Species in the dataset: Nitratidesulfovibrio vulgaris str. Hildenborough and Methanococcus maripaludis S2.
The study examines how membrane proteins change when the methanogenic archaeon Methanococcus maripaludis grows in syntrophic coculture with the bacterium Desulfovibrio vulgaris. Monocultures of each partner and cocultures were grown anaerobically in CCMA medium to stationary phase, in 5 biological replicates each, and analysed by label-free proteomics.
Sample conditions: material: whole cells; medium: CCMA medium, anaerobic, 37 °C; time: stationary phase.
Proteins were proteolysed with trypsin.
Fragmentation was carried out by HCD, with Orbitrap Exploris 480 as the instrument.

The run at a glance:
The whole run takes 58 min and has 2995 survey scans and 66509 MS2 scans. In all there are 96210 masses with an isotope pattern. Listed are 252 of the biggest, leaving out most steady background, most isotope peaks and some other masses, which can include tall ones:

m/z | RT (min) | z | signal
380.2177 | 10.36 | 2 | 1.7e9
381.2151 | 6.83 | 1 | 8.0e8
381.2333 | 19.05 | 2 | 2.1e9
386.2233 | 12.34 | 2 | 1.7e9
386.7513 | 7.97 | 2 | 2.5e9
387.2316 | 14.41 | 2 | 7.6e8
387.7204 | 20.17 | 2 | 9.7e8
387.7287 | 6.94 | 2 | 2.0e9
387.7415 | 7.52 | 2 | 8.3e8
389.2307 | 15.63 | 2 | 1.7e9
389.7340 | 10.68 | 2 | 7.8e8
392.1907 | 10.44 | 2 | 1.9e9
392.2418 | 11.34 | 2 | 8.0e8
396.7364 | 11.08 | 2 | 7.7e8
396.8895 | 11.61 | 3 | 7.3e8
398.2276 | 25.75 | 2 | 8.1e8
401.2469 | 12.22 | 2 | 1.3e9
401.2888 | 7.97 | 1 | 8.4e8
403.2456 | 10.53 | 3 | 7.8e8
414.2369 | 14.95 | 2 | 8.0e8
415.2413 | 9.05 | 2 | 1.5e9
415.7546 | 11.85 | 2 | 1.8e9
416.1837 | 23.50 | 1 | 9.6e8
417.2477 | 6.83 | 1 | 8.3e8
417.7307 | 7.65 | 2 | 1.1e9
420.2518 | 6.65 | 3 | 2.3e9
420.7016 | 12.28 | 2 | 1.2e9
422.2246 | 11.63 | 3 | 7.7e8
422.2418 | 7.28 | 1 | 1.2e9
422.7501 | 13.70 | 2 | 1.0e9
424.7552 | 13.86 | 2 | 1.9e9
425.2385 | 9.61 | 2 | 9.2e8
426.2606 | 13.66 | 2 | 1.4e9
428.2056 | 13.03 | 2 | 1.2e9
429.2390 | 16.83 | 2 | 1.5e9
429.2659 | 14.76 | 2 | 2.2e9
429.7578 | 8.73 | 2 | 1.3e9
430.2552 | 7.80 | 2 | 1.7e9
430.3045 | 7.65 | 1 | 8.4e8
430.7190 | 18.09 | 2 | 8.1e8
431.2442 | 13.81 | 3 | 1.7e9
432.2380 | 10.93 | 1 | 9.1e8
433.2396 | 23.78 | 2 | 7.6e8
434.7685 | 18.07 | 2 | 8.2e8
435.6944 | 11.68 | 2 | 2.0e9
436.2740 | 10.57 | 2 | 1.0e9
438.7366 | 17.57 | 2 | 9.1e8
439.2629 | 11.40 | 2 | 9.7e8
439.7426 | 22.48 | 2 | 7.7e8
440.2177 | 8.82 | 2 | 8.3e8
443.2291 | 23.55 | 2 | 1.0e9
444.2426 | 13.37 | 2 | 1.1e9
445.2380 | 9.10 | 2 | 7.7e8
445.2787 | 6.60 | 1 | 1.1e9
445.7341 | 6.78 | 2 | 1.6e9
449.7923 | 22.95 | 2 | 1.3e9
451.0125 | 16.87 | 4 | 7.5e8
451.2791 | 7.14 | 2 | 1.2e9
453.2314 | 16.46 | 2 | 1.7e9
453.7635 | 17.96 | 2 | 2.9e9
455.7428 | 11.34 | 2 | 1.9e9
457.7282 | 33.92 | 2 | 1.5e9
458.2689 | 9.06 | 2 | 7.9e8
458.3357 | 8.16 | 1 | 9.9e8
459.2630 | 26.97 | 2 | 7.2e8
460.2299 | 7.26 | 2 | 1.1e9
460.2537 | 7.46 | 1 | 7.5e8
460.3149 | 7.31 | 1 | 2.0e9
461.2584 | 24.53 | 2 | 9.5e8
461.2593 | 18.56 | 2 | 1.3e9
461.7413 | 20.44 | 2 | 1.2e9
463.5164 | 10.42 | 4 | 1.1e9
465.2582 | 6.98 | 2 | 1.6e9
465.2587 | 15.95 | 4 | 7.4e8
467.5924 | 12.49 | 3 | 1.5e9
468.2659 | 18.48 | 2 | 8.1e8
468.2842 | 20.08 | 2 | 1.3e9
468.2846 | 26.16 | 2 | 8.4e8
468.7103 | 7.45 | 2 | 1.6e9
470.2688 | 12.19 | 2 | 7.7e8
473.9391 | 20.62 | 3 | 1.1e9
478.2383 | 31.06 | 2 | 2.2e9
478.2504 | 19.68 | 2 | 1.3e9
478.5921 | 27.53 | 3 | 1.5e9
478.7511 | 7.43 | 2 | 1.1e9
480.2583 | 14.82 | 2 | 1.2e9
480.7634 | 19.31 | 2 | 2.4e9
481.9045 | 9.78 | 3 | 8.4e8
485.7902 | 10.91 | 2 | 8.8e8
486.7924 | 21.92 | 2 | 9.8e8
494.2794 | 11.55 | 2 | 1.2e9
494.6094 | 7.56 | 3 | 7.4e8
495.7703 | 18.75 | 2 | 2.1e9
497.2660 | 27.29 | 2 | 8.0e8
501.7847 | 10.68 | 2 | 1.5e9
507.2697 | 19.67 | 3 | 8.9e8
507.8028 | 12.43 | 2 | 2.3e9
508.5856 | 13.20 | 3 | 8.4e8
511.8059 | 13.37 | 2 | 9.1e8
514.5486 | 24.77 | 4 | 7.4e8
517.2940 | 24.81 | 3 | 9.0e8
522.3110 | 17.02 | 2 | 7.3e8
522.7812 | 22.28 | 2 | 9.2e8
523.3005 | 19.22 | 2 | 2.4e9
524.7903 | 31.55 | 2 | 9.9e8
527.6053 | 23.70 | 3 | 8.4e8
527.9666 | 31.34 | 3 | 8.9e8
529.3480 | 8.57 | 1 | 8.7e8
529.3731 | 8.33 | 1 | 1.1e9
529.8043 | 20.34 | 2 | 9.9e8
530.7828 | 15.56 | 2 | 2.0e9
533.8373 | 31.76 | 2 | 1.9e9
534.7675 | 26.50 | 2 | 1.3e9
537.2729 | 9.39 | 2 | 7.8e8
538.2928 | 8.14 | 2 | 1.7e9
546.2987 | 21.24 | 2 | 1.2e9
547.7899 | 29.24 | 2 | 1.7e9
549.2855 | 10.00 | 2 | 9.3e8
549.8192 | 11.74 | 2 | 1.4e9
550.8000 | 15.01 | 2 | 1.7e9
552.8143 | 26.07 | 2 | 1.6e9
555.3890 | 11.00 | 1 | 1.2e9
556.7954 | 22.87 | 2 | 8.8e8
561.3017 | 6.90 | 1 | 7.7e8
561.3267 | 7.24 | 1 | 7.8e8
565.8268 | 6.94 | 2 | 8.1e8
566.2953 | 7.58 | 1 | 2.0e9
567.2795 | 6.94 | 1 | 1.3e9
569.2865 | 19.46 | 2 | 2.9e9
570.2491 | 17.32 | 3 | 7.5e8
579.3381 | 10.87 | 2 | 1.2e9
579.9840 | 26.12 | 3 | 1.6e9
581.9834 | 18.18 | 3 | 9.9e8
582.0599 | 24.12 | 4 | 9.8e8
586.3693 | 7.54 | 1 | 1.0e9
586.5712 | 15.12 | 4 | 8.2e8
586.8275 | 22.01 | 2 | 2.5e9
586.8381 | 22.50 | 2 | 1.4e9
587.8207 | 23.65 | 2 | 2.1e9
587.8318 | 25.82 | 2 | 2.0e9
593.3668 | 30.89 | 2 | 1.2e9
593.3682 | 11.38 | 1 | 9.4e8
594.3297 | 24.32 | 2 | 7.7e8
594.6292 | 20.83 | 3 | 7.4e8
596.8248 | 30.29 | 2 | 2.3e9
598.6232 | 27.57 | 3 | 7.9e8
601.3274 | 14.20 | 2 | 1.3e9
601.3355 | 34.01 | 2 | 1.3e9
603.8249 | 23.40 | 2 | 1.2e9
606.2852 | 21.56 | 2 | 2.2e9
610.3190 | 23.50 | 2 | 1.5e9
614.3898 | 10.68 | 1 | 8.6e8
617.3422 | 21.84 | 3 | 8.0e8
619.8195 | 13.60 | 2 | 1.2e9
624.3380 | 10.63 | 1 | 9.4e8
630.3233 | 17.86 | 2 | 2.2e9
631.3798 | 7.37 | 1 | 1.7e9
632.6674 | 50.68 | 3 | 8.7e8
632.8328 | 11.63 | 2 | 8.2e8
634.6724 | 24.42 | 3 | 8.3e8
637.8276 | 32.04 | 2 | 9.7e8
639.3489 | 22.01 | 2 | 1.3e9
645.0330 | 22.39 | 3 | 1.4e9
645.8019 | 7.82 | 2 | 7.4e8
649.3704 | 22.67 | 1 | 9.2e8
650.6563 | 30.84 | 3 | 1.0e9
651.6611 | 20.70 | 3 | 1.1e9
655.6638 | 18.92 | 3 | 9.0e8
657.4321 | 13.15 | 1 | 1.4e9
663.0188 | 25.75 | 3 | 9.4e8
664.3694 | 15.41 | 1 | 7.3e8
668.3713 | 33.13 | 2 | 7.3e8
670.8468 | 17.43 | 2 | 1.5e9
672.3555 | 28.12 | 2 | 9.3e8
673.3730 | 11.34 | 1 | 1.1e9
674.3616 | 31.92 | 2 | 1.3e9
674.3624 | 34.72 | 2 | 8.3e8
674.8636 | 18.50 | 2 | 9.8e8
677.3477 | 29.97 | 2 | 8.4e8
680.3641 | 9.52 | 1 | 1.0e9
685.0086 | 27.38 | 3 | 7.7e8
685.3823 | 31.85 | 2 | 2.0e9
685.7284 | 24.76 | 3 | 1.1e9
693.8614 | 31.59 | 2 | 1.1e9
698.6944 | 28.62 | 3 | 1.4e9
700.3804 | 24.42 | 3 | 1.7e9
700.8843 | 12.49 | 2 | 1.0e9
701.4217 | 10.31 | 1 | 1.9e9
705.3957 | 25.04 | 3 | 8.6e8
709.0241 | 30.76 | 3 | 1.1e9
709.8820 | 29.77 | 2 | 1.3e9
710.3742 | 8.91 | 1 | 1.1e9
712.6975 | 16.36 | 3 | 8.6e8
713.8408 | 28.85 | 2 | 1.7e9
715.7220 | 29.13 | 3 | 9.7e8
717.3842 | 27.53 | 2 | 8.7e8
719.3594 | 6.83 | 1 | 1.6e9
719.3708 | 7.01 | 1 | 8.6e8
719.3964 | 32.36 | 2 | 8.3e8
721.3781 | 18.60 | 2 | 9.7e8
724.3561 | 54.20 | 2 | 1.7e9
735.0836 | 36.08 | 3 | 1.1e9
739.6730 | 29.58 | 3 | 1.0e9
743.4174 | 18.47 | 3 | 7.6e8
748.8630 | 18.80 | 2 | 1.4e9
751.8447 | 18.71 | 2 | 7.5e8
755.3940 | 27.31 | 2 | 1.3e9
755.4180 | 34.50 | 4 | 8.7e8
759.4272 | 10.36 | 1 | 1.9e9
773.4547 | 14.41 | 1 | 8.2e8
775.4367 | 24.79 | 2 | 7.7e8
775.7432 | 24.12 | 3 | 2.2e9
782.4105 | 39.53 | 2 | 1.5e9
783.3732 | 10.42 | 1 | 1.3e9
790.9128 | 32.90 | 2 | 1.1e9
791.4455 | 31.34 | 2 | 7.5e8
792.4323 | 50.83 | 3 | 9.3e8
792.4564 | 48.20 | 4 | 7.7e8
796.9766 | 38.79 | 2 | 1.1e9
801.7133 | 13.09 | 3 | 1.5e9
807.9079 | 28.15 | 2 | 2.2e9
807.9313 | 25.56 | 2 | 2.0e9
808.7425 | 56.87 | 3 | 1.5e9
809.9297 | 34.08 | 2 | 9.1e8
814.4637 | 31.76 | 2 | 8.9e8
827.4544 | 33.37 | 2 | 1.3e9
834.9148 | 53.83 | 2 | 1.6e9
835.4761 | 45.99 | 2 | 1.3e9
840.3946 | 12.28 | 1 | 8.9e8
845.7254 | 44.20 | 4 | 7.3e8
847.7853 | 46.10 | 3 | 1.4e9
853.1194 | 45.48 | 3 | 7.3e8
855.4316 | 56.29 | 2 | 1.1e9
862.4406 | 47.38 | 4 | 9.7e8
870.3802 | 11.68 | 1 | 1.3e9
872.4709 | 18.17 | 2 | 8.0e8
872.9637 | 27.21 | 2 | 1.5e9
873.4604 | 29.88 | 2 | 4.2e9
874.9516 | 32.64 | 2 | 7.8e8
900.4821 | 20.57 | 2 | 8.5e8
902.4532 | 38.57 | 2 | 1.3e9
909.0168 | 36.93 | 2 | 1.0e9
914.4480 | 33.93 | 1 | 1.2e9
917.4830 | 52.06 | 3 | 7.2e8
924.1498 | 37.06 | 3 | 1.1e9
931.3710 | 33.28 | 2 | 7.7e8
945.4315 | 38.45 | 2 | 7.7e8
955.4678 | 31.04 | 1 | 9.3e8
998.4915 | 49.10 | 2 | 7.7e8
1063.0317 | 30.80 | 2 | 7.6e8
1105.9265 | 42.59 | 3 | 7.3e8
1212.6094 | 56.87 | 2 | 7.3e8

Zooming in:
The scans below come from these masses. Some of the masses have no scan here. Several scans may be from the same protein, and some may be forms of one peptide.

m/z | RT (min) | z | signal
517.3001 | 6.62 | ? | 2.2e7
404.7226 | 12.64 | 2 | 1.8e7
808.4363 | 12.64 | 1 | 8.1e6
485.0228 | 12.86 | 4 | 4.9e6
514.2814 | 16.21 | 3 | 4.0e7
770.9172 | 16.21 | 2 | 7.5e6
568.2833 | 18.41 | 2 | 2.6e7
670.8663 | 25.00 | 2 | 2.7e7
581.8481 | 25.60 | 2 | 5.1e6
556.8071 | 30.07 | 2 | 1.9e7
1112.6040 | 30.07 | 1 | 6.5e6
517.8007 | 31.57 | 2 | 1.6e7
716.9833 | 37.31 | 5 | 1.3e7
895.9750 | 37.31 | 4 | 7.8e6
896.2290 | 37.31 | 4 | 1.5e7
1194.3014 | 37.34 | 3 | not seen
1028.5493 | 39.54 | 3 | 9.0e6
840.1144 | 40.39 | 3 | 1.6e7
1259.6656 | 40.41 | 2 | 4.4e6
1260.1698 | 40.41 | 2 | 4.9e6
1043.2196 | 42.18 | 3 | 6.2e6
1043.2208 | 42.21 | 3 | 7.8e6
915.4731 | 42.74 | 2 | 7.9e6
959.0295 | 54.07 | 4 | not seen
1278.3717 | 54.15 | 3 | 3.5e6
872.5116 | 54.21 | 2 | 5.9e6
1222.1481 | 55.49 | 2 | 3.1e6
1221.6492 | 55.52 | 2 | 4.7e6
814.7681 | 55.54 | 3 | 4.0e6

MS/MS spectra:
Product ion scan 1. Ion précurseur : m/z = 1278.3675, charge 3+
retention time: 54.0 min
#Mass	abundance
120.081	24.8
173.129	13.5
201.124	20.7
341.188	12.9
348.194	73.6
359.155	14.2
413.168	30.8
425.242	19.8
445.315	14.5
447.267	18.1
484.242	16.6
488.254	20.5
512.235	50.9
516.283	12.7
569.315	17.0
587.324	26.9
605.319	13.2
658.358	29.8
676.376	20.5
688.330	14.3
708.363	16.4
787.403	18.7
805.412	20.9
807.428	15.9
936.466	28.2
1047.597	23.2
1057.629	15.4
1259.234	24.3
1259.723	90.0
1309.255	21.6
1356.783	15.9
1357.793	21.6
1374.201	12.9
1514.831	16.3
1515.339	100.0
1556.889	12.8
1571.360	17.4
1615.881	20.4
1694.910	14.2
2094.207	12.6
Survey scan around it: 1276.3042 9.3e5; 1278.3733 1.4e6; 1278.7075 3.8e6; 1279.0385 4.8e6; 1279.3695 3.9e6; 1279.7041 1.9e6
Putative IDs:
  SIFVSAAEPAEDVPVVEPVDLLAQGLEGEELALAVKK (prob. 0.90)
Source protein: Electron transport complex protein RnfC, putative (DVU_2792, Q727R3, Nitratidesulfovibrio vulgaris)
Fragment matches: 348.19 is b3, 512.24 is int. PAEDV, 413.17 is int. PAED, 658.36 is b7-18, 587.32 is b6-18, 120.08 is imm. F, 1357.79 is y13 M+1, 805.41 is b8, 201.12 is b2, 676.38 is b7, 425.24 is int. PVVE, 787.40 is b8-18, 447.27 is b4, 1514.83 is y29^2, 1356.78 is y13, 1057.63 is y10, 445.32 is y4, 359.16 is int. SAAE, 173.13 is a2, 516.28 is b5-18

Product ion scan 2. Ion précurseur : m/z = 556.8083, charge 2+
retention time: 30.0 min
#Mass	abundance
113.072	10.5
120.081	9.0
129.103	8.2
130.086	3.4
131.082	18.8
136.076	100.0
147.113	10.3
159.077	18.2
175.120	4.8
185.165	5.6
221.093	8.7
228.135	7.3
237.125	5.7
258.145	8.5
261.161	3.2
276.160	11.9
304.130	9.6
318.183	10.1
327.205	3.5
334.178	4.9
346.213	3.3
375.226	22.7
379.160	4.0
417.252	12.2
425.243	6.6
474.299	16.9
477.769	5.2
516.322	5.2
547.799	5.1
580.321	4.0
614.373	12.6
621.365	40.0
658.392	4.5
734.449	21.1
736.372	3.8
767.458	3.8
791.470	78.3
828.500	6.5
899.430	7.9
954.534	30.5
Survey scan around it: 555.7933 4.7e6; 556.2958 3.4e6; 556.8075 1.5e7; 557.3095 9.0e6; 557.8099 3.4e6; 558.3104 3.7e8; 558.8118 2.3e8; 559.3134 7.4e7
Putative IDs:
  GTYGLFVVEK (prob. 0.99)
Source protein: Electron transport complex protein RnfC, putative (DVU_2792, Q727R3, Nitratidesulfovibrio vulgaris)
Fragment matches: 136.08 is imm. Y, 791.47 is y7, 621.37 is y5, 954.53 is y8, 375.23 is y3, 734.45 is y6, 131.08 is a2, 159.08 is b2, 474.30 is y4, 417.25 is int. GLFV, 276.16 is y2, 147.11 is y1, 318.18 is int. GLF, 304.13 is b3-18, 120.08 is imm. F, 221.09 is int. YG, 258.15 is y2-18, 129.10 is y1-18, 477.77 is y8^2, 547.80 is precursor-18^2, 334.18 is int. YGL, 379.16 is b4, 130.09 is y1-17, 346.21 is int. FVV, 261.16 is int. LF

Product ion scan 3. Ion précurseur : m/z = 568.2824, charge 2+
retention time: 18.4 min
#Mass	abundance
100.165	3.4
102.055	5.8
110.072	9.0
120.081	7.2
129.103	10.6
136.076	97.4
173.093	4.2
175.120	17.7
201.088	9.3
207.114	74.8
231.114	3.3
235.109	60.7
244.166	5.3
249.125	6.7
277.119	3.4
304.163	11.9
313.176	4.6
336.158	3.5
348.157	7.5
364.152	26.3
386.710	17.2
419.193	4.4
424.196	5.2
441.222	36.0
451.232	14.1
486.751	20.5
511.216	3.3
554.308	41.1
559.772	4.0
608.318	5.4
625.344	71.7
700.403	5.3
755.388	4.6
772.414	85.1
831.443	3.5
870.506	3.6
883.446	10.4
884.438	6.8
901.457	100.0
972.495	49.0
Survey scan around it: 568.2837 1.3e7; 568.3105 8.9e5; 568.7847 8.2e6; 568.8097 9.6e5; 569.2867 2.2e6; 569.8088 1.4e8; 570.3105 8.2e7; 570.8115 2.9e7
Putative IDs:
  YAEFALHER (prob. 0.99)
Source protein: Electron transport complex protein RnfC, putative (DVU_2792, Q727R3, Nitratidesulfovibrio vulgaris)
Fragment matches: 901.46 is y7, 136.08 is imm. Y, 772.41 is y6, 207.11 is a2, 625.34 is y5, 235.11 is b2, 972.50 is y8, 554.31 is y4, 441.22 is y3, 364.15 is b3, 486.75 is y8^2, 175.12 is y1, 386.71 is y6^2, 451.23 is y7^2, 304.16 is y2, 883.45 is y7-18, 201.09 is int. AE, 110.07 is imm. H, 348.16 is int. AEF, 120.08 is imm. F, 884.44 is y7-17, 249.13 is int. EF-28, 102.06 is imm. E, 608.32 is y5-17, 424.20 is y3-17, 755.39 is y6-17, 313.18 is y5^2, 419.19 is int. AEFA, 173.09 is int. AE-28, 559.77 is precursor-17^2, 336.16 is a3, 277.12 is int. EF, 511.22 is b4

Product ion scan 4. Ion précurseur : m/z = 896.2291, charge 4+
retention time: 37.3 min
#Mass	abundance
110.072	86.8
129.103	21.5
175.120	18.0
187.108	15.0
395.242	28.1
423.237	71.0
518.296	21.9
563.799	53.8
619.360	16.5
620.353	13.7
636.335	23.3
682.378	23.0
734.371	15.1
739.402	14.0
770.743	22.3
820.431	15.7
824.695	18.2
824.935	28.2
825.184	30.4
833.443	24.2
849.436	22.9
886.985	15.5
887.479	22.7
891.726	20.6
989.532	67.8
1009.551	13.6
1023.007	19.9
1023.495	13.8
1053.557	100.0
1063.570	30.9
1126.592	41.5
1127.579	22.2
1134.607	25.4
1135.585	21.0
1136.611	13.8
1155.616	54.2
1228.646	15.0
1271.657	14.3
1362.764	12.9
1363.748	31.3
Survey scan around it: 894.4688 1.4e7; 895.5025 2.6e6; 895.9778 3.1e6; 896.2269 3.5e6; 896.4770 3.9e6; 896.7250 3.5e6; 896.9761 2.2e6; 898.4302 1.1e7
Putative IDs:
  SVVHPGMLLAEHPSPAKGDLFASIHGVVTDITER at M+1 (prob. 0.90)
Source protein: Electron transport complex protein RnfC, putative (DVU_2792, Q727R3, Nitratidesulfovibrio vulgaris)
Fragment matches: 1053.56 is y30^3, 110.07 is imm. H, 423.24 is b4, 989.53 is y9, 1155.62 is y22^2, 563.80 is y10^2, 1126.59 is y10, 1063.57 is y20^2, 395.24 is a4, 1134.61 is b11, 833.44 is y7, 636.34 is b12^2, 770.74 is y22^3, 518.30 is y4, 891.73 is precursor-17^4, 175.12 is y1, 734.37 is y6, 187.11 is b2, 1271.66 is b12

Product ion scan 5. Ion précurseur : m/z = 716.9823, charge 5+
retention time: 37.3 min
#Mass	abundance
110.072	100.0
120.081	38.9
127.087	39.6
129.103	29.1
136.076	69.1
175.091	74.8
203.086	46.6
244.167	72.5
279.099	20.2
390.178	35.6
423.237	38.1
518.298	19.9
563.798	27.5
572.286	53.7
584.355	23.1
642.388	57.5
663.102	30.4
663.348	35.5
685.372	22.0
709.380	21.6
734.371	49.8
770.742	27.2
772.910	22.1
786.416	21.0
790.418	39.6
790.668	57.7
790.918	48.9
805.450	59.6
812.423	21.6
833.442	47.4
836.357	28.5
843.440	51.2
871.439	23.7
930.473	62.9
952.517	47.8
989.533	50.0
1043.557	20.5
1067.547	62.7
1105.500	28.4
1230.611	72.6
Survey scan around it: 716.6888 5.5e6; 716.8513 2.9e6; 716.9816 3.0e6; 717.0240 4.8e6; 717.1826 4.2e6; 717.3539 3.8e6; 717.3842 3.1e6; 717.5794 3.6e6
Putative IDs:
  SVVHPGMLLAEHPSPAKGDLFASIHGVVTDITER (prob. 0.90)
Source protein: Electron transport complex protein RnfC, putative (DVU_2792, Q727R3, Nitratidesulfovibrio vulgaris)
Fragment matches: 110.07 is imm. H, 989.53 is y9, 734.37 is y6, 833.44 is y7, 120.08 is imm. F, 423.24 is b4, 563.80 is y10^2, 770.74 is y22^3, 772.91 is y14^2, 709.38 is y20^3, 812.42 is b16^2, 518.30 is y4
Apparently also in the isolation window: FGGQPGEYPTALSGTIFYSR, charge 3, m/z 716.69; its peaks: 390.18 is b4, 572.29 is y4, 685.37 is y5, 786.42 is y6, 836.36 is b8, 843.44 is y7, 930.47 is y8, 1043.56 is y9, 1105.50 is b11

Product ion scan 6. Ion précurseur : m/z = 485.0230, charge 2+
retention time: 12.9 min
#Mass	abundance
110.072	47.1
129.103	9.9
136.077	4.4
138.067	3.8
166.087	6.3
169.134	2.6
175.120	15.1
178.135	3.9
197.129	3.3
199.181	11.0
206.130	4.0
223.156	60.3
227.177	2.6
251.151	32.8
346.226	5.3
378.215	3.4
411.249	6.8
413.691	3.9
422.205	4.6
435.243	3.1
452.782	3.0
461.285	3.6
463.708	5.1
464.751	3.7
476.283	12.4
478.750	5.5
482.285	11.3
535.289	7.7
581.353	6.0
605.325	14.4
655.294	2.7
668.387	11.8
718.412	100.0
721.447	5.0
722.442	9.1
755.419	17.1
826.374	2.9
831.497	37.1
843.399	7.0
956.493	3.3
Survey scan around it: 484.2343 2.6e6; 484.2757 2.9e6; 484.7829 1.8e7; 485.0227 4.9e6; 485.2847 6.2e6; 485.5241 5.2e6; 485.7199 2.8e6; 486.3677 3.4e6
Putative IDs: not identified

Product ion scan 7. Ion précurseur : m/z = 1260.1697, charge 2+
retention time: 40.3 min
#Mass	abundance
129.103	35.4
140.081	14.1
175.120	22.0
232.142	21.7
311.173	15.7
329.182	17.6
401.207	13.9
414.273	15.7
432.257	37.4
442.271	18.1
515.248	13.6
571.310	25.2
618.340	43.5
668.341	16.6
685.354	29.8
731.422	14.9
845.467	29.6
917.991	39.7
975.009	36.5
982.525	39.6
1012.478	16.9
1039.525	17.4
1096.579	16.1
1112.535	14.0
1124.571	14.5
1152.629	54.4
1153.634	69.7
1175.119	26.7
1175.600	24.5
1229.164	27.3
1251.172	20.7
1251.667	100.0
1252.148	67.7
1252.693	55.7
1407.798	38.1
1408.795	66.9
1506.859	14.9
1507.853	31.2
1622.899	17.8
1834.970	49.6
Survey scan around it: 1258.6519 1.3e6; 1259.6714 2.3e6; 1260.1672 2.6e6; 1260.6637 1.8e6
Putative IDs:
  AVTGLENPDDVGVVGLHN(+0.98)IWSLGR (prob. 0.80)
  AVTGLENPDDVGVVGLHNIWSLGR at M+1 (prob. 0.05)
A deamidated peptide is hard to tell from a heavier isotope of the unmodified one.
Source protein: Electron transport complex protein RnfC, putative (DVU_2792, Q727R3, Nitratidesulfovibrio vulgaris)
Fragment matches (top candidate): 1251.67 is precursor-17^2, 1153.63 is y10, 1408.80 is y13, 1252.69 is y11, 1834.97 is y17, 618.34 is y5, 917.99 is y17^2, 432.26 is y4, 975.01 is y18^2, 1507.85 is y14, 685.35 is b7, 1175.12 is y22^2, 571.31 is b6, 175.12 is y1, 232.14 is y2, 1251.17 is precursor-18^2, 442.27 is b5, 1622.90 is y15, 329.18 is b4, 1039.53 is y19^2, 1012.48 is b10, 668.34 is b7-17, 1096.58 is y9, 311.17 is b4-18, 414.27 is a5, 731.42 is y6, 1124.57 is y21^2, 401.21 is int. TGLE

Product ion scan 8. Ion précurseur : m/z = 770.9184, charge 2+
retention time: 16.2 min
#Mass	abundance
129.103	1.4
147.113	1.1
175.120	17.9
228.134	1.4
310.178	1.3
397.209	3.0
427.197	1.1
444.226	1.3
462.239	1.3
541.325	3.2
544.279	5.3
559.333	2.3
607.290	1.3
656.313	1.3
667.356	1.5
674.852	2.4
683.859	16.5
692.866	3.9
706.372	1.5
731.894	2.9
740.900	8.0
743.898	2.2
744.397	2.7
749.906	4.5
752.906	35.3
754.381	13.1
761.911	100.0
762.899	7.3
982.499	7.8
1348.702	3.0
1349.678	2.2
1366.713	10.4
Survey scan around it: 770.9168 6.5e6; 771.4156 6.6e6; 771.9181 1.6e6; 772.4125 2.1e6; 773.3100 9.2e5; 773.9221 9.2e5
Putative IDs:
  GGPLRGESLDRLDR (prob. 0.90)
Source protein: Electron transport complex protein RnfC, putative (DVU_2792, Q727R3, Nitratidesulfovibrio vulgaris)
Fragment matches: 761.91 is precursor-18^2, 175.12 is y1, 683.86 is b13^2, 754.38 is b8, 1366.71 is b13, 982.50 is b10, 541.33 is y4-18, 1348.70 is b13-18, 674.85 is b13-18^2, 559.33 is y4, 1349.68 is b13-17, 667.36 is b7

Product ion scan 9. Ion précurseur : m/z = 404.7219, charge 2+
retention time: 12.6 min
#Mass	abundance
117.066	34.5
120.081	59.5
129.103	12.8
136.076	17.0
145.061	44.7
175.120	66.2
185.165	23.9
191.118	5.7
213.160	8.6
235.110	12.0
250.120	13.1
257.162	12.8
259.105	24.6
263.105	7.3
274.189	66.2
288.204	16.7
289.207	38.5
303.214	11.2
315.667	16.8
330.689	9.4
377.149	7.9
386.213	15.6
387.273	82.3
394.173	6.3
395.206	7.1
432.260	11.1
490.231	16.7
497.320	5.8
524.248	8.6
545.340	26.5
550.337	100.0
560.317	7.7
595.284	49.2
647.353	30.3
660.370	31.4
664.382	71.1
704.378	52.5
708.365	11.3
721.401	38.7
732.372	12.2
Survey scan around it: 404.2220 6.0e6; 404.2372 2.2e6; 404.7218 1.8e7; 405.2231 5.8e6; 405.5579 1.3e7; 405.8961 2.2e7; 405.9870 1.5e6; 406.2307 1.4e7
Putative IDs:
  SGNYIVR (prob. 0.99)
Source protein: Electron transport complex protein RnfC, putative (DVU_2792, Q727R3, Nitratidesulfovibrio vulgaris)
Fragment matches: 550.34 is y4, 387.27 is y3, 664.38 is y5, 175.12 is y1, 274.19 is y2, 704.38 is y6-17, 145.06 is b2, 721.40 is y6, 117.07 is a2, 647.35 is y5-17, 259.11 is b3, 185.17 is int. IV-28, 136.08 is imm. Y, 257.16 is y2-17, 213.16 is int. IV

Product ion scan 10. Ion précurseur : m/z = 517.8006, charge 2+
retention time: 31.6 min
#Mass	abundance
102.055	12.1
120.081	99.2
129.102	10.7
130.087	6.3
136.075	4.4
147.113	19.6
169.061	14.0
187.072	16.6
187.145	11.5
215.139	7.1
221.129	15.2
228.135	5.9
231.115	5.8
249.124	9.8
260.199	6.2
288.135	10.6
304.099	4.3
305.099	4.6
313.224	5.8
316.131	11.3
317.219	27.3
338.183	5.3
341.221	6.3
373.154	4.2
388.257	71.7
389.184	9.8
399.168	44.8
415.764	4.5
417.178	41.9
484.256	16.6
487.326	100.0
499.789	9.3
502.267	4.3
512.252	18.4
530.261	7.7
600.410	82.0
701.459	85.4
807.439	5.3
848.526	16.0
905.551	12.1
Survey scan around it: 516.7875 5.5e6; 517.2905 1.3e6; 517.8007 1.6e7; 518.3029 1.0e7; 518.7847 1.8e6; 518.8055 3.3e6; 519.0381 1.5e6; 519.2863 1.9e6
Putative IDs:
  EGFTLVAGLK (prob. 0.99)
Source protein: Electron transport complex protein RnfC, putative (DVU_2792, Q727R3, Nitratidesulfovibrio vulgaris)
Fragment matches: 487.33 is y5, 120.08 is imm. F, 701.46 is y7, 600.41 is y6, 388.26 is y4, 417.18 is b4-18, 317.22 is y3, 147.11 is y1, 187.07 is b2, 848.53 is y8, 221.13 is int. FT-28, 169.06 is b2-18, 102.06 is a1, 905.55 is y9, 187.15 is int. TL-28, 316.13 is b3-18, 129.10 is y1-18, 249.12 is int. FT, 530.26 is b5-18, 215.14 is int. TL, 341.22 is int. LVAG, 130.09 is y1-17, 260.20 is y2, 228.14 is int. VAG, 231.12 is int. FT-18, 415.76 is y8-18^2

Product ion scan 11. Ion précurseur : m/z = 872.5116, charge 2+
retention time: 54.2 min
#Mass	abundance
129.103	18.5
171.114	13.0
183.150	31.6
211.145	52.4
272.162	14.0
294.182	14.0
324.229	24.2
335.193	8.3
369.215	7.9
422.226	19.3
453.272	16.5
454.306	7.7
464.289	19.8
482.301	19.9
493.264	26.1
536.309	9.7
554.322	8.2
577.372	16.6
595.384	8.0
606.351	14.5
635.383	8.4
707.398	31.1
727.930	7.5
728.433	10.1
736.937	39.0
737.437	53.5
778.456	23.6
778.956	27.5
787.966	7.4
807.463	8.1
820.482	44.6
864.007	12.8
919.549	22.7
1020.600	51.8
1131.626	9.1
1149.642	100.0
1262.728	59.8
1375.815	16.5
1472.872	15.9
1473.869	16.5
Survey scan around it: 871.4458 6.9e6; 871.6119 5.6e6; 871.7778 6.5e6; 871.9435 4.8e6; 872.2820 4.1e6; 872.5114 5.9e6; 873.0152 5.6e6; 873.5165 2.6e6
Putative IDs:
  LGTPLIETVLTIASSTK (prob. 0.99)
Source protein: Electron transport complex protein RnfC, putative (DVU_2792, Q727R3, Nitratidesulfovibrio vulgaris)
Fragment matches: 1149.64 is y11, 1262.73 is y12, 737.44 is y14^2 M+1, 211.15 is int. PL, 1020.60 is y10, 820.48 is y8, 736.94 is y14^2, 183.15 is int. PL-28, 707.40 is y7, 778.96 is y15-18^2 M+1, 493.26 is y5, 324.23 is int. PLI, 778.46 is y15-18^2, 919.55 is y9, 482.30 is b5, 464.29 is b5-18, 422.23 is y4, 129.10 is y1-18, 577.37 is b6-18, 453.27 is int. PLIE, 1473.87 is y14 M+1, 1375.82 is y13, 1472.87 is y14, 606.35 is y6, 272.16 is b3, 171.11 is b2, 864.01 is precursor-17^2, 728.43 is y14-18^2 M+1, 1131.63 is y11-18, 335.19 is y3, 554.32 is int. PLIET, 807.46 is b8-18, 595.38 is b6, 369.22 is b4, 454.31 is a5, 727.93 is y14-18^2

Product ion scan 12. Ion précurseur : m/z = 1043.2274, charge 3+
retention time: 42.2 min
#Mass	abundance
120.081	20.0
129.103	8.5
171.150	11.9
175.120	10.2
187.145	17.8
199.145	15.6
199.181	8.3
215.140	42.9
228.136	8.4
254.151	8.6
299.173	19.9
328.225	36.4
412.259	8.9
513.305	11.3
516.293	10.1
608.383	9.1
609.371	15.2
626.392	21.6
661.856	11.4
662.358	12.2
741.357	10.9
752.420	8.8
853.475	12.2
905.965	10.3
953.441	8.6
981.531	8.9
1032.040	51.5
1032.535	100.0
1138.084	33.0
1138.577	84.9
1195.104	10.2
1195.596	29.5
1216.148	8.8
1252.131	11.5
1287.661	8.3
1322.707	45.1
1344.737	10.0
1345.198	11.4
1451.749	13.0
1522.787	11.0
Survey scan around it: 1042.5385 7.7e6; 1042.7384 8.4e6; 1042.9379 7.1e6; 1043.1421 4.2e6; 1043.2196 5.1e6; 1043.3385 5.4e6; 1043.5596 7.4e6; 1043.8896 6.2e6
Putative IDs:
  TLIINALNPDPGVTWAEPMLQTHVNNLR (prob. 0.99)
Source protein: Electron transport complex protein RnfC, putative (DVU_2792, Q727R3, Nitratidesulfovibrio vulgaris)
Fragment matches: 1032.54 is y18^2 M+1, 1138.58 is y20^2 M+1, 1032.04 is y18^2, 1322.71 is y11, 215.14 is b2, 328.23 is b3, 1138.08 is y20^2, 626.39 is b6, 299.17 is int. INA, 187.15 is a2, 609.37 is b6-17, 1451.75 is y12, 853.48 is y7, 662.36 is y11^2 M+1, 661.86 is y11^2, 1522.79 is y13, 175.12 is y1, 1195.10 is y21^2, 516.29 is y4, 608.38 is b6-18, 981.53 is y8, 412.26 is int. IINA, 752.42 is y6, 254.15 is int. PGV, 228.14 is int. IN

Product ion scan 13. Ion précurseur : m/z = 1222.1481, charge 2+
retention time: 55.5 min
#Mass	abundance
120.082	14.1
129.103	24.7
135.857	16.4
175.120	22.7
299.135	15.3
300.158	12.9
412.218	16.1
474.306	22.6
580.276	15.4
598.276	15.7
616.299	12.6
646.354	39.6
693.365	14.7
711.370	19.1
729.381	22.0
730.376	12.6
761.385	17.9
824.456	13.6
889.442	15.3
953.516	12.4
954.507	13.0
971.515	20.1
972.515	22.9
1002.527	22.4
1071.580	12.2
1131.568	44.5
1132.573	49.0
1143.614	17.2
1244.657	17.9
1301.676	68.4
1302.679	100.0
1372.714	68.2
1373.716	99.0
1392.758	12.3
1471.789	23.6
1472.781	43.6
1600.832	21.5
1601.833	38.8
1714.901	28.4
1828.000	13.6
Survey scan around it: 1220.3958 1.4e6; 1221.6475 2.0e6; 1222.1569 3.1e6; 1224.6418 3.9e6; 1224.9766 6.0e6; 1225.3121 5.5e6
Putative IDs:
  AGSTIGELLEVAGIELQDGDTVVR at M+1 (prob. 0.99)
Source protein: Electron transport complex protein RnfC, putative (DVU_2792, Q727R3, Nitratidesulfovibrio vulgaris)
Fragment matches: 1302.68 is y12 M+1, 1373.72 is y13 M+1, 1301.68 is y12, 1372.71 is y13, 1132.57 is y10 M+1, 1131.57 is y10, 1472.78 is y14 M+1, 646.35 is y6, 1601.83 is y15 M+1, 1471.79 is y14, 972.52 is b10 M+1, 175.12 is y1, 474.31 is y4, 1002.53 is y9, 729.38 is b8, 1600.83 is y15, 971.52 is b10, 711.37 is b8-18, 761.39 is y7, 1244.66 is y11, 412.22 is b5-18, 299.14 is b4-18, 889.44 is y8, 824.46 is b9-18, 300.16 is int. IGE, 616.30 is b7

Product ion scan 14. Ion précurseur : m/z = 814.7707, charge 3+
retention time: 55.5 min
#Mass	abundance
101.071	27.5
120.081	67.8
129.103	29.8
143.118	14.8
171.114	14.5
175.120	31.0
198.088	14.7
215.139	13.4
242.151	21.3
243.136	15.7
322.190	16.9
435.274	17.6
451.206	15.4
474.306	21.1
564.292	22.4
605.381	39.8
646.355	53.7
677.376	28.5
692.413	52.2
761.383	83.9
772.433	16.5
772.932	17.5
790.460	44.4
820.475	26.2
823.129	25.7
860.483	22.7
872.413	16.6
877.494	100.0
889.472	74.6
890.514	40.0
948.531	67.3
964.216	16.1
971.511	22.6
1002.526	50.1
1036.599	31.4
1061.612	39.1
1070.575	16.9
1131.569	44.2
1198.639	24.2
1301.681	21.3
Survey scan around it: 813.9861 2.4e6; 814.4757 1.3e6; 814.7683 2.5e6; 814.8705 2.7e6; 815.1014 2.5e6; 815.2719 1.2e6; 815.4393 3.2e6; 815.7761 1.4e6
Putative IDs:
  AGSTIGELLEVAGIELQDGDTVVR (prob. 0.90)
Source protein: Electron transport complex protein RnfC, putative (DVU_2792, Q727R3, Nitratidesulfovibrio vulgaris)
Fragment matches: 761.38 is y7, 646.36 is y6, 1002.53 is y9, 1131.57 is y10, 175.12 is y1, 101.07 is a2, 1198.64 is b13, 971.51 is b10, 242.15 is int. AGI, 1301.68 is y12, 474.31 is y4, 1070.58 is b11, 872.41 is y8-17, 198.09 is b3-18

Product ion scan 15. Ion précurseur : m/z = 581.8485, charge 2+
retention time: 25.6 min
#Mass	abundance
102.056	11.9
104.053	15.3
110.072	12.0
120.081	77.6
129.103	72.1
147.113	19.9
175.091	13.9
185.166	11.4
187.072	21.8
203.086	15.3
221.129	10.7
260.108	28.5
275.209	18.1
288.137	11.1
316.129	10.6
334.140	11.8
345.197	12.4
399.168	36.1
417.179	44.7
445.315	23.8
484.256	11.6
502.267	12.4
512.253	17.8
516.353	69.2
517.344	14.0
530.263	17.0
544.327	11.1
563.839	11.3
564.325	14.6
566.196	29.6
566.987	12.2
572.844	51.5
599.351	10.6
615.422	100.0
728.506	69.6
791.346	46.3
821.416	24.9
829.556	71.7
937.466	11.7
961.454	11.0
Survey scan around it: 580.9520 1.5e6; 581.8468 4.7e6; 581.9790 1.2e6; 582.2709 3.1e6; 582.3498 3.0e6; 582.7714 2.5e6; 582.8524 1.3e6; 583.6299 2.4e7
Relative to scan 10, this peptide measures about 128.10 Da heavier. Shared peaks include scan 10's b2 and y1. Shifted by that mass: that scan's y3 to 445.32 (y4 here), y4 to 516.35 (y5 here), y5 to 615.42 (y6 here), y6 to 728.51 (y7 here), y7 to 829.56 (y8 here).
Putative IDs:
  EGFTLVAGLKK (prob. 0.99)
Source protein: Electron transport complex protein RnfC, putative (DVU_2792, Q727R3, Nitratidesulfovibrio vulgaris)
Fragment matches: 615.42 is y6, 120.08 is imm. F, 129.10 is y1-18, 829.56 is y8, 728.51 is y7, 516.35 is y5, 572.84 is precursor-18^2, 417.18 is b4-18, 445.32 is y4, 187.07 is b2, 147.11 is y1, 275.21 is y2, 530.26 is b5-18, 102.06 is a1, 334.14 is b3, 316.13 is b3-18

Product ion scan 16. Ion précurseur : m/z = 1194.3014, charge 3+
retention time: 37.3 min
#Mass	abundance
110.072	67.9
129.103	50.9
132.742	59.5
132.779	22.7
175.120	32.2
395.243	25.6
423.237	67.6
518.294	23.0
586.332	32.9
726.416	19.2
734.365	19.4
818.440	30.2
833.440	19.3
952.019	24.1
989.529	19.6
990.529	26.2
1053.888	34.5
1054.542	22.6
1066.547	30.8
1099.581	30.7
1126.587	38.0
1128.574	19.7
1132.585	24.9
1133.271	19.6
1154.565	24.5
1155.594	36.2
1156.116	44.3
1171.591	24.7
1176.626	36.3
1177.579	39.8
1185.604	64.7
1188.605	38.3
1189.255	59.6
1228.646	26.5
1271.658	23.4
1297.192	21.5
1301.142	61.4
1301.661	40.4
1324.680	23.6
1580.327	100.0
Same neutral mass as scan 5, at another charge and at about the same time. Shared peaks include scan 5's b4, y4, y6, y7 and y9.
Putative IDs:
  SVVHPGMLLAEHPSPAKGDLFASIHGVVTDITER (prob. 0.90)
Source protein: Electron transport complex protein RnfC, putative (DVU_2792, Q727R3, Nitratidesulfovibrio vulgaris)
Fragment matches: 1580.33 is b31-17^2, 110.07 is imm. H, 423.24 is b4, 1188.61 is precursor-17^3, 1126.59 is y10, 1155.59 is y22^2, 175.12 is y1, 395.24 is a4, 1171.59 is b23^2, 1271.66 is b12, 518.29 is y4, 989.53 is y9, 734.37 is y6, 833.44 is y7

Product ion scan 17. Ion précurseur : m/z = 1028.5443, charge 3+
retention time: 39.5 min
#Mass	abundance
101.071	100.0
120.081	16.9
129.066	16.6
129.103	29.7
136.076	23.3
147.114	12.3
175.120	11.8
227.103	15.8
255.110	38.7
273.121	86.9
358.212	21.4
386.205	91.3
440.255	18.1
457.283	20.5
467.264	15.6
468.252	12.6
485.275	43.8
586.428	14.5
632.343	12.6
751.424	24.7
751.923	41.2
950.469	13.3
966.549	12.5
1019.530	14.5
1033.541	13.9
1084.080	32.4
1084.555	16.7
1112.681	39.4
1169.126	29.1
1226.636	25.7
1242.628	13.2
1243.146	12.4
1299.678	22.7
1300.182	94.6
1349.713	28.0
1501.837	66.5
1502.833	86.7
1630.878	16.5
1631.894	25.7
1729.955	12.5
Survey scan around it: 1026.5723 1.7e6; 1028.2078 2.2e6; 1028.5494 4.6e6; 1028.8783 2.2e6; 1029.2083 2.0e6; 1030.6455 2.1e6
Putative IDs:
  GSQLVFDGITTAYVEPEYPNSIDKLVVK at M+1 (prob. 0.80)
  GSQLVFDGITTAYVEPEYPN(+0.98)SIDKLVVK (prob. 0.10)
A deamidated peptide is hard to tell from a heavier isotope of the unmodified one.
Source protein: Electron transport complex protein RnfC, putative (DVU_2792, Q727R3, Nitratidesulfovibrio vulgaris)
Fragment matches (top candidate): 101.07 is imm. Q, 1300.18 is y23^2 M+1, 386.21 is b4, 273.12 is b3, 1502.83 is y13 M+1, 1501.84 is y13, 485.28 is b5, 751.92 is y13^2 M+1, 1112.68 is y10, 255.11 is b3-18, 129.10 is y1-18, 1631.89 is y14 M+1, 751.42 is y13^2, 136.08 is imm. Y, 1299.68 is y23^2, 358.21 is a4, 120.08 is imm. F, 1630.88 is y14, 227.10 is int. EP, 467.26 is b5-18, 586.43 is y5, 632.34 is b6, 468.25 is b5-17, 1729.96 is y15, 147.11 is y1

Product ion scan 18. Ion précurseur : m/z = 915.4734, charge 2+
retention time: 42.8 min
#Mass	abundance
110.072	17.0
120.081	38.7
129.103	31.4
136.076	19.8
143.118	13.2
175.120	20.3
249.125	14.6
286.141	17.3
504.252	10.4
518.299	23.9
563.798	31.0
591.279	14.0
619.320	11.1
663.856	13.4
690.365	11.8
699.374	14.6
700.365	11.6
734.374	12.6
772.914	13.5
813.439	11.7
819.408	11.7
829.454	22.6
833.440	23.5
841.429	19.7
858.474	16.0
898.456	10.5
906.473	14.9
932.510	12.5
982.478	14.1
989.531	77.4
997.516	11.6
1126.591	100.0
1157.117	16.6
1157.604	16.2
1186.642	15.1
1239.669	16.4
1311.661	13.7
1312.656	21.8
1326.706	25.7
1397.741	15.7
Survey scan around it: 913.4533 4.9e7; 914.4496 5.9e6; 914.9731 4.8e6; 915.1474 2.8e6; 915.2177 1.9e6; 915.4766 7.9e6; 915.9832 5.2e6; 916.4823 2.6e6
Compared with scan 5, this peptide measures about 1750.94 Da lighter. The peaks in common include that scan's y4, y6, y7, y9, y10^2 and y14^2.
Putative IDs:
  GDLFASIHGVVTDITER (prob. 0.90)
Source protein: Electron transport complex protein RnfC, putative (DVU_2792, Q727R3, Nitratidesulfovibrio vulgaris)
Fragment matches: 1126.59 is y10, 989.53 is y9, 120.08 is imm. F, 563.80 is y10^2, 1326.71 is y12, 518.30 is y4, 833.44 is y7, 829.45 is y15^2, 1312.66 is b13, 175.12 is y1, 841.43 is b8, 286.14 is b3, 110.07 is imm. H, 1239.67 is y11, 1397.74 is y13, 906.47 is precursor-18^2, 699.37 is y13^2, 591.28 is b6, 772.91 is y14^2, 663.86 is y12^2, 734.37 is y6, 932.51 is y8, 690.37 is y13-18^2, 819.41 is b16-18^2, 997.52 is b10, 898.46 is b9, 504.25 is b5

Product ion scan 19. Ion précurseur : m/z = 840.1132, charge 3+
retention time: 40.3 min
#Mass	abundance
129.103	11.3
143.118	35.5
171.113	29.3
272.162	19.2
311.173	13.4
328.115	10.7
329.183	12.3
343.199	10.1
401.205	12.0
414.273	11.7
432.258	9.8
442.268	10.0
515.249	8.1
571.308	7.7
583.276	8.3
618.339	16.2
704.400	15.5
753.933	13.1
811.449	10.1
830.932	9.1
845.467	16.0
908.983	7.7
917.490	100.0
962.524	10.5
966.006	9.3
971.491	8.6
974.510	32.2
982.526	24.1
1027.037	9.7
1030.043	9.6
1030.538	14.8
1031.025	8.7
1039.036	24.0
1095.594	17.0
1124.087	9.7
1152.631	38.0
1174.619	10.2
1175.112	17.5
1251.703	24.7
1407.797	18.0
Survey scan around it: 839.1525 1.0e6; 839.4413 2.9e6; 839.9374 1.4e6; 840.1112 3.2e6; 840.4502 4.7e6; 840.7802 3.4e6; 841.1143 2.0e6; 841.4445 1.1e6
Putative IDs:
  AVTGLENPDDVGVVGLHNIWSLGR (prob. 0.99)
Source protein: Electron transport complex protein RnfC, putative (DVU_2792, Q727R3, Nitratidesulfovibrio vulgaris)
Fragment matches: 917.49 is y17^2, 1152.63 is y10, 143.12 is a2, 974.51 is y18^2, 171.11 is b2, 1251.70 is y11, 982.53 is y8, 1039.04 is y19^2, 272.16 is b3, 1407.80 is y13, 1175.11 is y22^2 M+1, 618.34 is y5, 845.47 is y7, 704.40 is y13^2, 311.17 is b4-18, 753.93 is y14^2, 329.18 is b4, 401.21 is int. TGLE, 414.27 is a5, 328.12 is int. PDD, 1174.62 is y22^2, 811.45 is y15^2, 442.27 is b5, 432.26 is y4, 1124.09 is y21^2, 583.28 is int. PDDVGV, 571.31 is b6, 908.98 is y17-17^2

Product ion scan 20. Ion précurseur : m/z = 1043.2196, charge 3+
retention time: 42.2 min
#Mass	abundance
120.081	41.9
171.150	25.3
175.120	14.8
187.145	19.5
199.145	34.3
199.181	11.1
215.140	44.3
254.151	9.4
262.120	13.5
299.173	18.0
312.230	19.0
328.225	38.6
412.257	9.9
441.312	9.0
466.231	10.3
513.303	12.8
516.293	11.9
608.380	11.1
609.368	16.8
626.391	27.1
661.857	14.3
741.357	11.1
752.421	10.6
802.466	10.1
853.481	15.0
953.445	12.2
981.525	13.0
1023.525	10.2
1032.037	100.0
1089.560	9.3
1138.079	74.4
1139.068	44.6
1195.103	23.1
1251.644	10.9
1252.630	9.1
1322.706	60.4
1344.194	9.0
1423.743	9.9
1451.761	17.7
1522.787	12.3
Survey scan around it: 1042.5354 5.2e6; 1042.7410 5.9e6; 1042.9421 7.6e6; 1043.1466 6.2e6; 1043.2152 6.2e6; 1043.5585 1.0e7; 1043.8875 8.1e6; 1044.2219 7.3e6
Same precursor as scan 12 and at about the same time. The peaks in common include scan 12's y8, y11, y11^2, y12, y13, y18^2, y20^2 and y21^2.
Putative IDs:
  TLIINALNPDPGVTWAEPMLQTHVNNLR (prob. 0.99)
Source protein: Electron transport complex protein RnfC, putative (DVU_2792, Q727R3, Nitratidesulfovibrio vulgaris)
Fragment matches: 1032.04 is y18^2, 1138.08 is y20^2, 1322.71 is y11, 215.14 is b2, 328.23 is b3, 626.39 is b6, 1195.10 is y21^2, 187.15 is a2, 299.17 is int. INA, 1451.76 is y12, 609.37 is b6-17, 853.48 is y7, 175.12 is y1, 661.86 is y11^2, 981.53 is y8, 1522.79 is y13, 516.29 is y4, 608.38 is b6-18, 1251.64 is y22^2, 752.42 is y6, 466.23 is int. PDPGV, 1023.53 is y18-17^2, 412.26 is int. IINA, 254.15 is int. PGV, 1089.56 is y19^2, 1344.19 is y24^2, 441.31 is b4

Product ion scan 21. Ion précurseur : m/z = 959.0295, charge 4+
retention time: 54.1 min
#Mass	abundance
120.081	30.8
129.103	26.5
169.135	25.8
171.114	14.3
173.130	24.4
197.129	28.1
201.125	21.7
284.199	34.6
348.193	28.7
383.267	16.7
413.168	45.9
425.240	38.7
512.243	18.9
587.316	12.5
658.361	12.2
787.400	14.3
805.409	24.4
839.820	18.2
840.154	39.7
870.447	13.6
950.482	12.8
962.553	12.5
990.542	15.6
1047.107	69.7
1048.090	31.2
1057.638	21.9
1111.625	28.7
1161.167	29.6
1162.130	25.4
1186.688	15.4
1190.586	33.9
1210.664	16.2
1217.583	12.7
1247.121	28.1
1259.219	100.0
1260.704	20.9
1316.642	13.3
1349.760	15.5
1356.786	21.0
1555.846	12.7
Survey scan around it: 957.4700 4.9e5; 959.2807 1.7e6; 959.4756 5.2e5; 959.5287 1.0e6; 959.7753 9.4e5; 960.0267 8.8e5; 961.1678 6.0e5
Same neutral mass as scan 1, in a different charge state and at about the same time. Shared peaks include scan 1's b2, b3, b8, y10 and y13.
Putative IDs:
  SIFVSAAEPAEDVPVVEPVDLLAQGLEGEELALAVKK (prob. 0.90)
Source protein: Electron transport complex protein RnfC, putative (DVU_2792, Q727R3, Nitratidesulfovibrio vulgaris)
Fragment matches: 1259.22 is y24^2, 1047.11 is y20^2, 413.17 is int. PAED, 840.15 is y24^3 M+1, 284.20 is int. LAV, 120.08 is imm. F, 1161.17 is y22^2, 348.19 is b3, 1111.63 is y21^2, 197.13 is int. VP, 129.10 is y1-18, 169.14 is int. VP-28, 173.13 is a2, 805.41 is b8, 1057.64 is y10, 201.13 is b2, 1356.79 is y13, 512.24 is int. PAEDV, 839.82 is y24^3, 1186.69 is y11, 171.11 is int. GL, 787.40 is b8-18, 1316.64 is b13, 1217.58 is b12, 587.32 is b6-18, 658.36 is b7-18

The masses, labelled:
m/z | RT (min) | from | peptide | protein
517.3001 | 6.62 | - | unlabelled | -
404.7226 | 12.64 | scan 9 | SGNYIVR | Electron transport complex protein RnfC, putative (Q727R3)
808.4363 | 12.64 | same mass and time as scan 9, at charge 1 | SGNYIVR | Electron transport complex protein RnfC, putative (Q727R3)
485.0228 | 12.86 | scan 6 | unlabelled | -
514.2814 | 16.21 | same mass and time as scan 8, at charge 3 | GGPLRGESLDRLDR | Electron transport complex protein RnfC, putative (Q727R3)
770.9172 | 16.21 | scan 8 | GGPLRGESLDRLDR | Electron transport complex protein RnfC, putative (Q727R3)
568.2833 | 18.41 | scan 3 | YAEFALHER | Electron transport complex protein RnfC, putative (Q727R3)
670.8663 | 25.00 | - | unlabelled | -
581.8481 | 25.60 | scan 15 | EGFTLVAGLKK | Electron transport complex protein RnfC, putative (Q727R3)
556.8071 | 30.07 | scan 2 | GTYGLFVVEK | Electron transport complex protein RnfC, putative (Q727R3)
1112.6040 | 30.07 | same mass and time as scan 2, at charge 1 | GTYGLFVVEK | Electron transport complex protein RnfC, putative (Q727R3)
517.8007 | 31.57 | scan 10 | EGFTLVAGLK | Electron transport complex protein RnfC, putative (Q727R3)
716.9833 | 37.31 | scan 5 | SVVHPGMLLAEHPSPAKGDLFASIHGVVTDITER | Electron transport complex protein RnfC, putative (Q727R3)
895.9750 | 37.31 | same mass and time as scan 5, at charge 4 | SVVHPGMLLAEHPSPAKGDLFASIHGVVTDITER | Electron transport complex protein RnfC, putative (Q727R3)
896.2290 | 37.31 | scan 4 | SVVHPGMLLAEHPSPAKGDLFASIHGVVTDITER at M+1 | Electron transport complex protein RnfC, putative (Q727R3)
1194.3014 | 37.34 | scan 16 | SVVHPGMLLAEHPSPAKGDLFASIHGVVTDITER | Electron transport complex protein RnfC, putative (Q727R3)
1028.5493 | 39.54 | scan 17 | GSQLVFDGITTAYVEPEYPNSIDKLVVK at M+1 (uncertain) | Electron transport complex protein RnfC, putative (Q727R3)
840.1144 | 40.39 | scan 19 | AVTGLENPDDVGVVGLHNIWSLGR | Electron transport complex protein RnfC, putative (Q727R3)
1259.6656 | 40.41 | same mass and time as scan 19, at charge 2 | AVTGLENPDDVGVVGLHNIWSLGR | Electron transport complex protein RnfC, putative (Q727R3)
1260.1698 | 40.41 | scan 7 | AVTGLENPDDVGVVGLHN(+0.98)IWSLGR (uncertain) | Electron transport complex protein RnfC, putative (Q727R3)
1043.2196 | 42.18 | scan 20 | TLIINALNPDPGVTWAEPMLQTHVNNLR | Electron transport complex protein RnfC, putative (Q727R3)
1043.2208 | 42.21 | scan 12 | TLIINALNPDPGVTWAEPMLQTHVNNLR | Electron transport complex protein RnfC, putative (Q727R3)
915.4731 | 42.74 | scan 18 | GDLFASIHGVVTDITER | Electron transport complex protein RnfC, putative (Q727R3)
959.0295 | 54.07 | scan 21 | SIFVSAAEPAEDVPVVEPVDLLAQGLEGEELALAVKK | Electron transport complex protein RnfC, putative (Q727R3)
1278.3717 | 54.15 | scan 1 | SIFVSAAEPAEDVPVVEPVDLLAQGLEGEELALAVKK | Electron transport complex protein RnfC, putative (Q727R3)
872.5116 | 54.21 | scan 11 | LGTPLIETVLTIASSTK | Electron transport complex protein RnfC, putative (Q727R3)
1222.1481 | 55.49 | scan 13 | AGSTIGELLEVAGIELQDGDTVVR at M+1 | Electron transport complex protein RnfC, putative (Q727R3)
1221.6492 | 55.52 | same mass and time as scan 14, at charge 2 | AGSTIGELLEVAGIELQDGDTVVR | Electron transport complex protein RnfC, putative (Q727R3)
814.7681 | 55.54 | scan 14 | AGSTIGELLEVAGIELQDGDTVVR | Electron transport complex protein RnfC, putative (Q727R3)

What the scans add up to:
- Scans 1, 2, 3, 4, 5, 7, 8, 9, 10, 11, 12, 13, 14, 15, 16, 17, 18, 19, 20 and 21: 14 peptides of Electron transport complex protein RnfC, putative (DVU_2792, Q727R3, Nitratidesulfovibrio vulgaris). These scans cover residues 37-47, 49-119, 133-160, 182-233, 237-298, 303-312 and 346-354 of its 401 residues.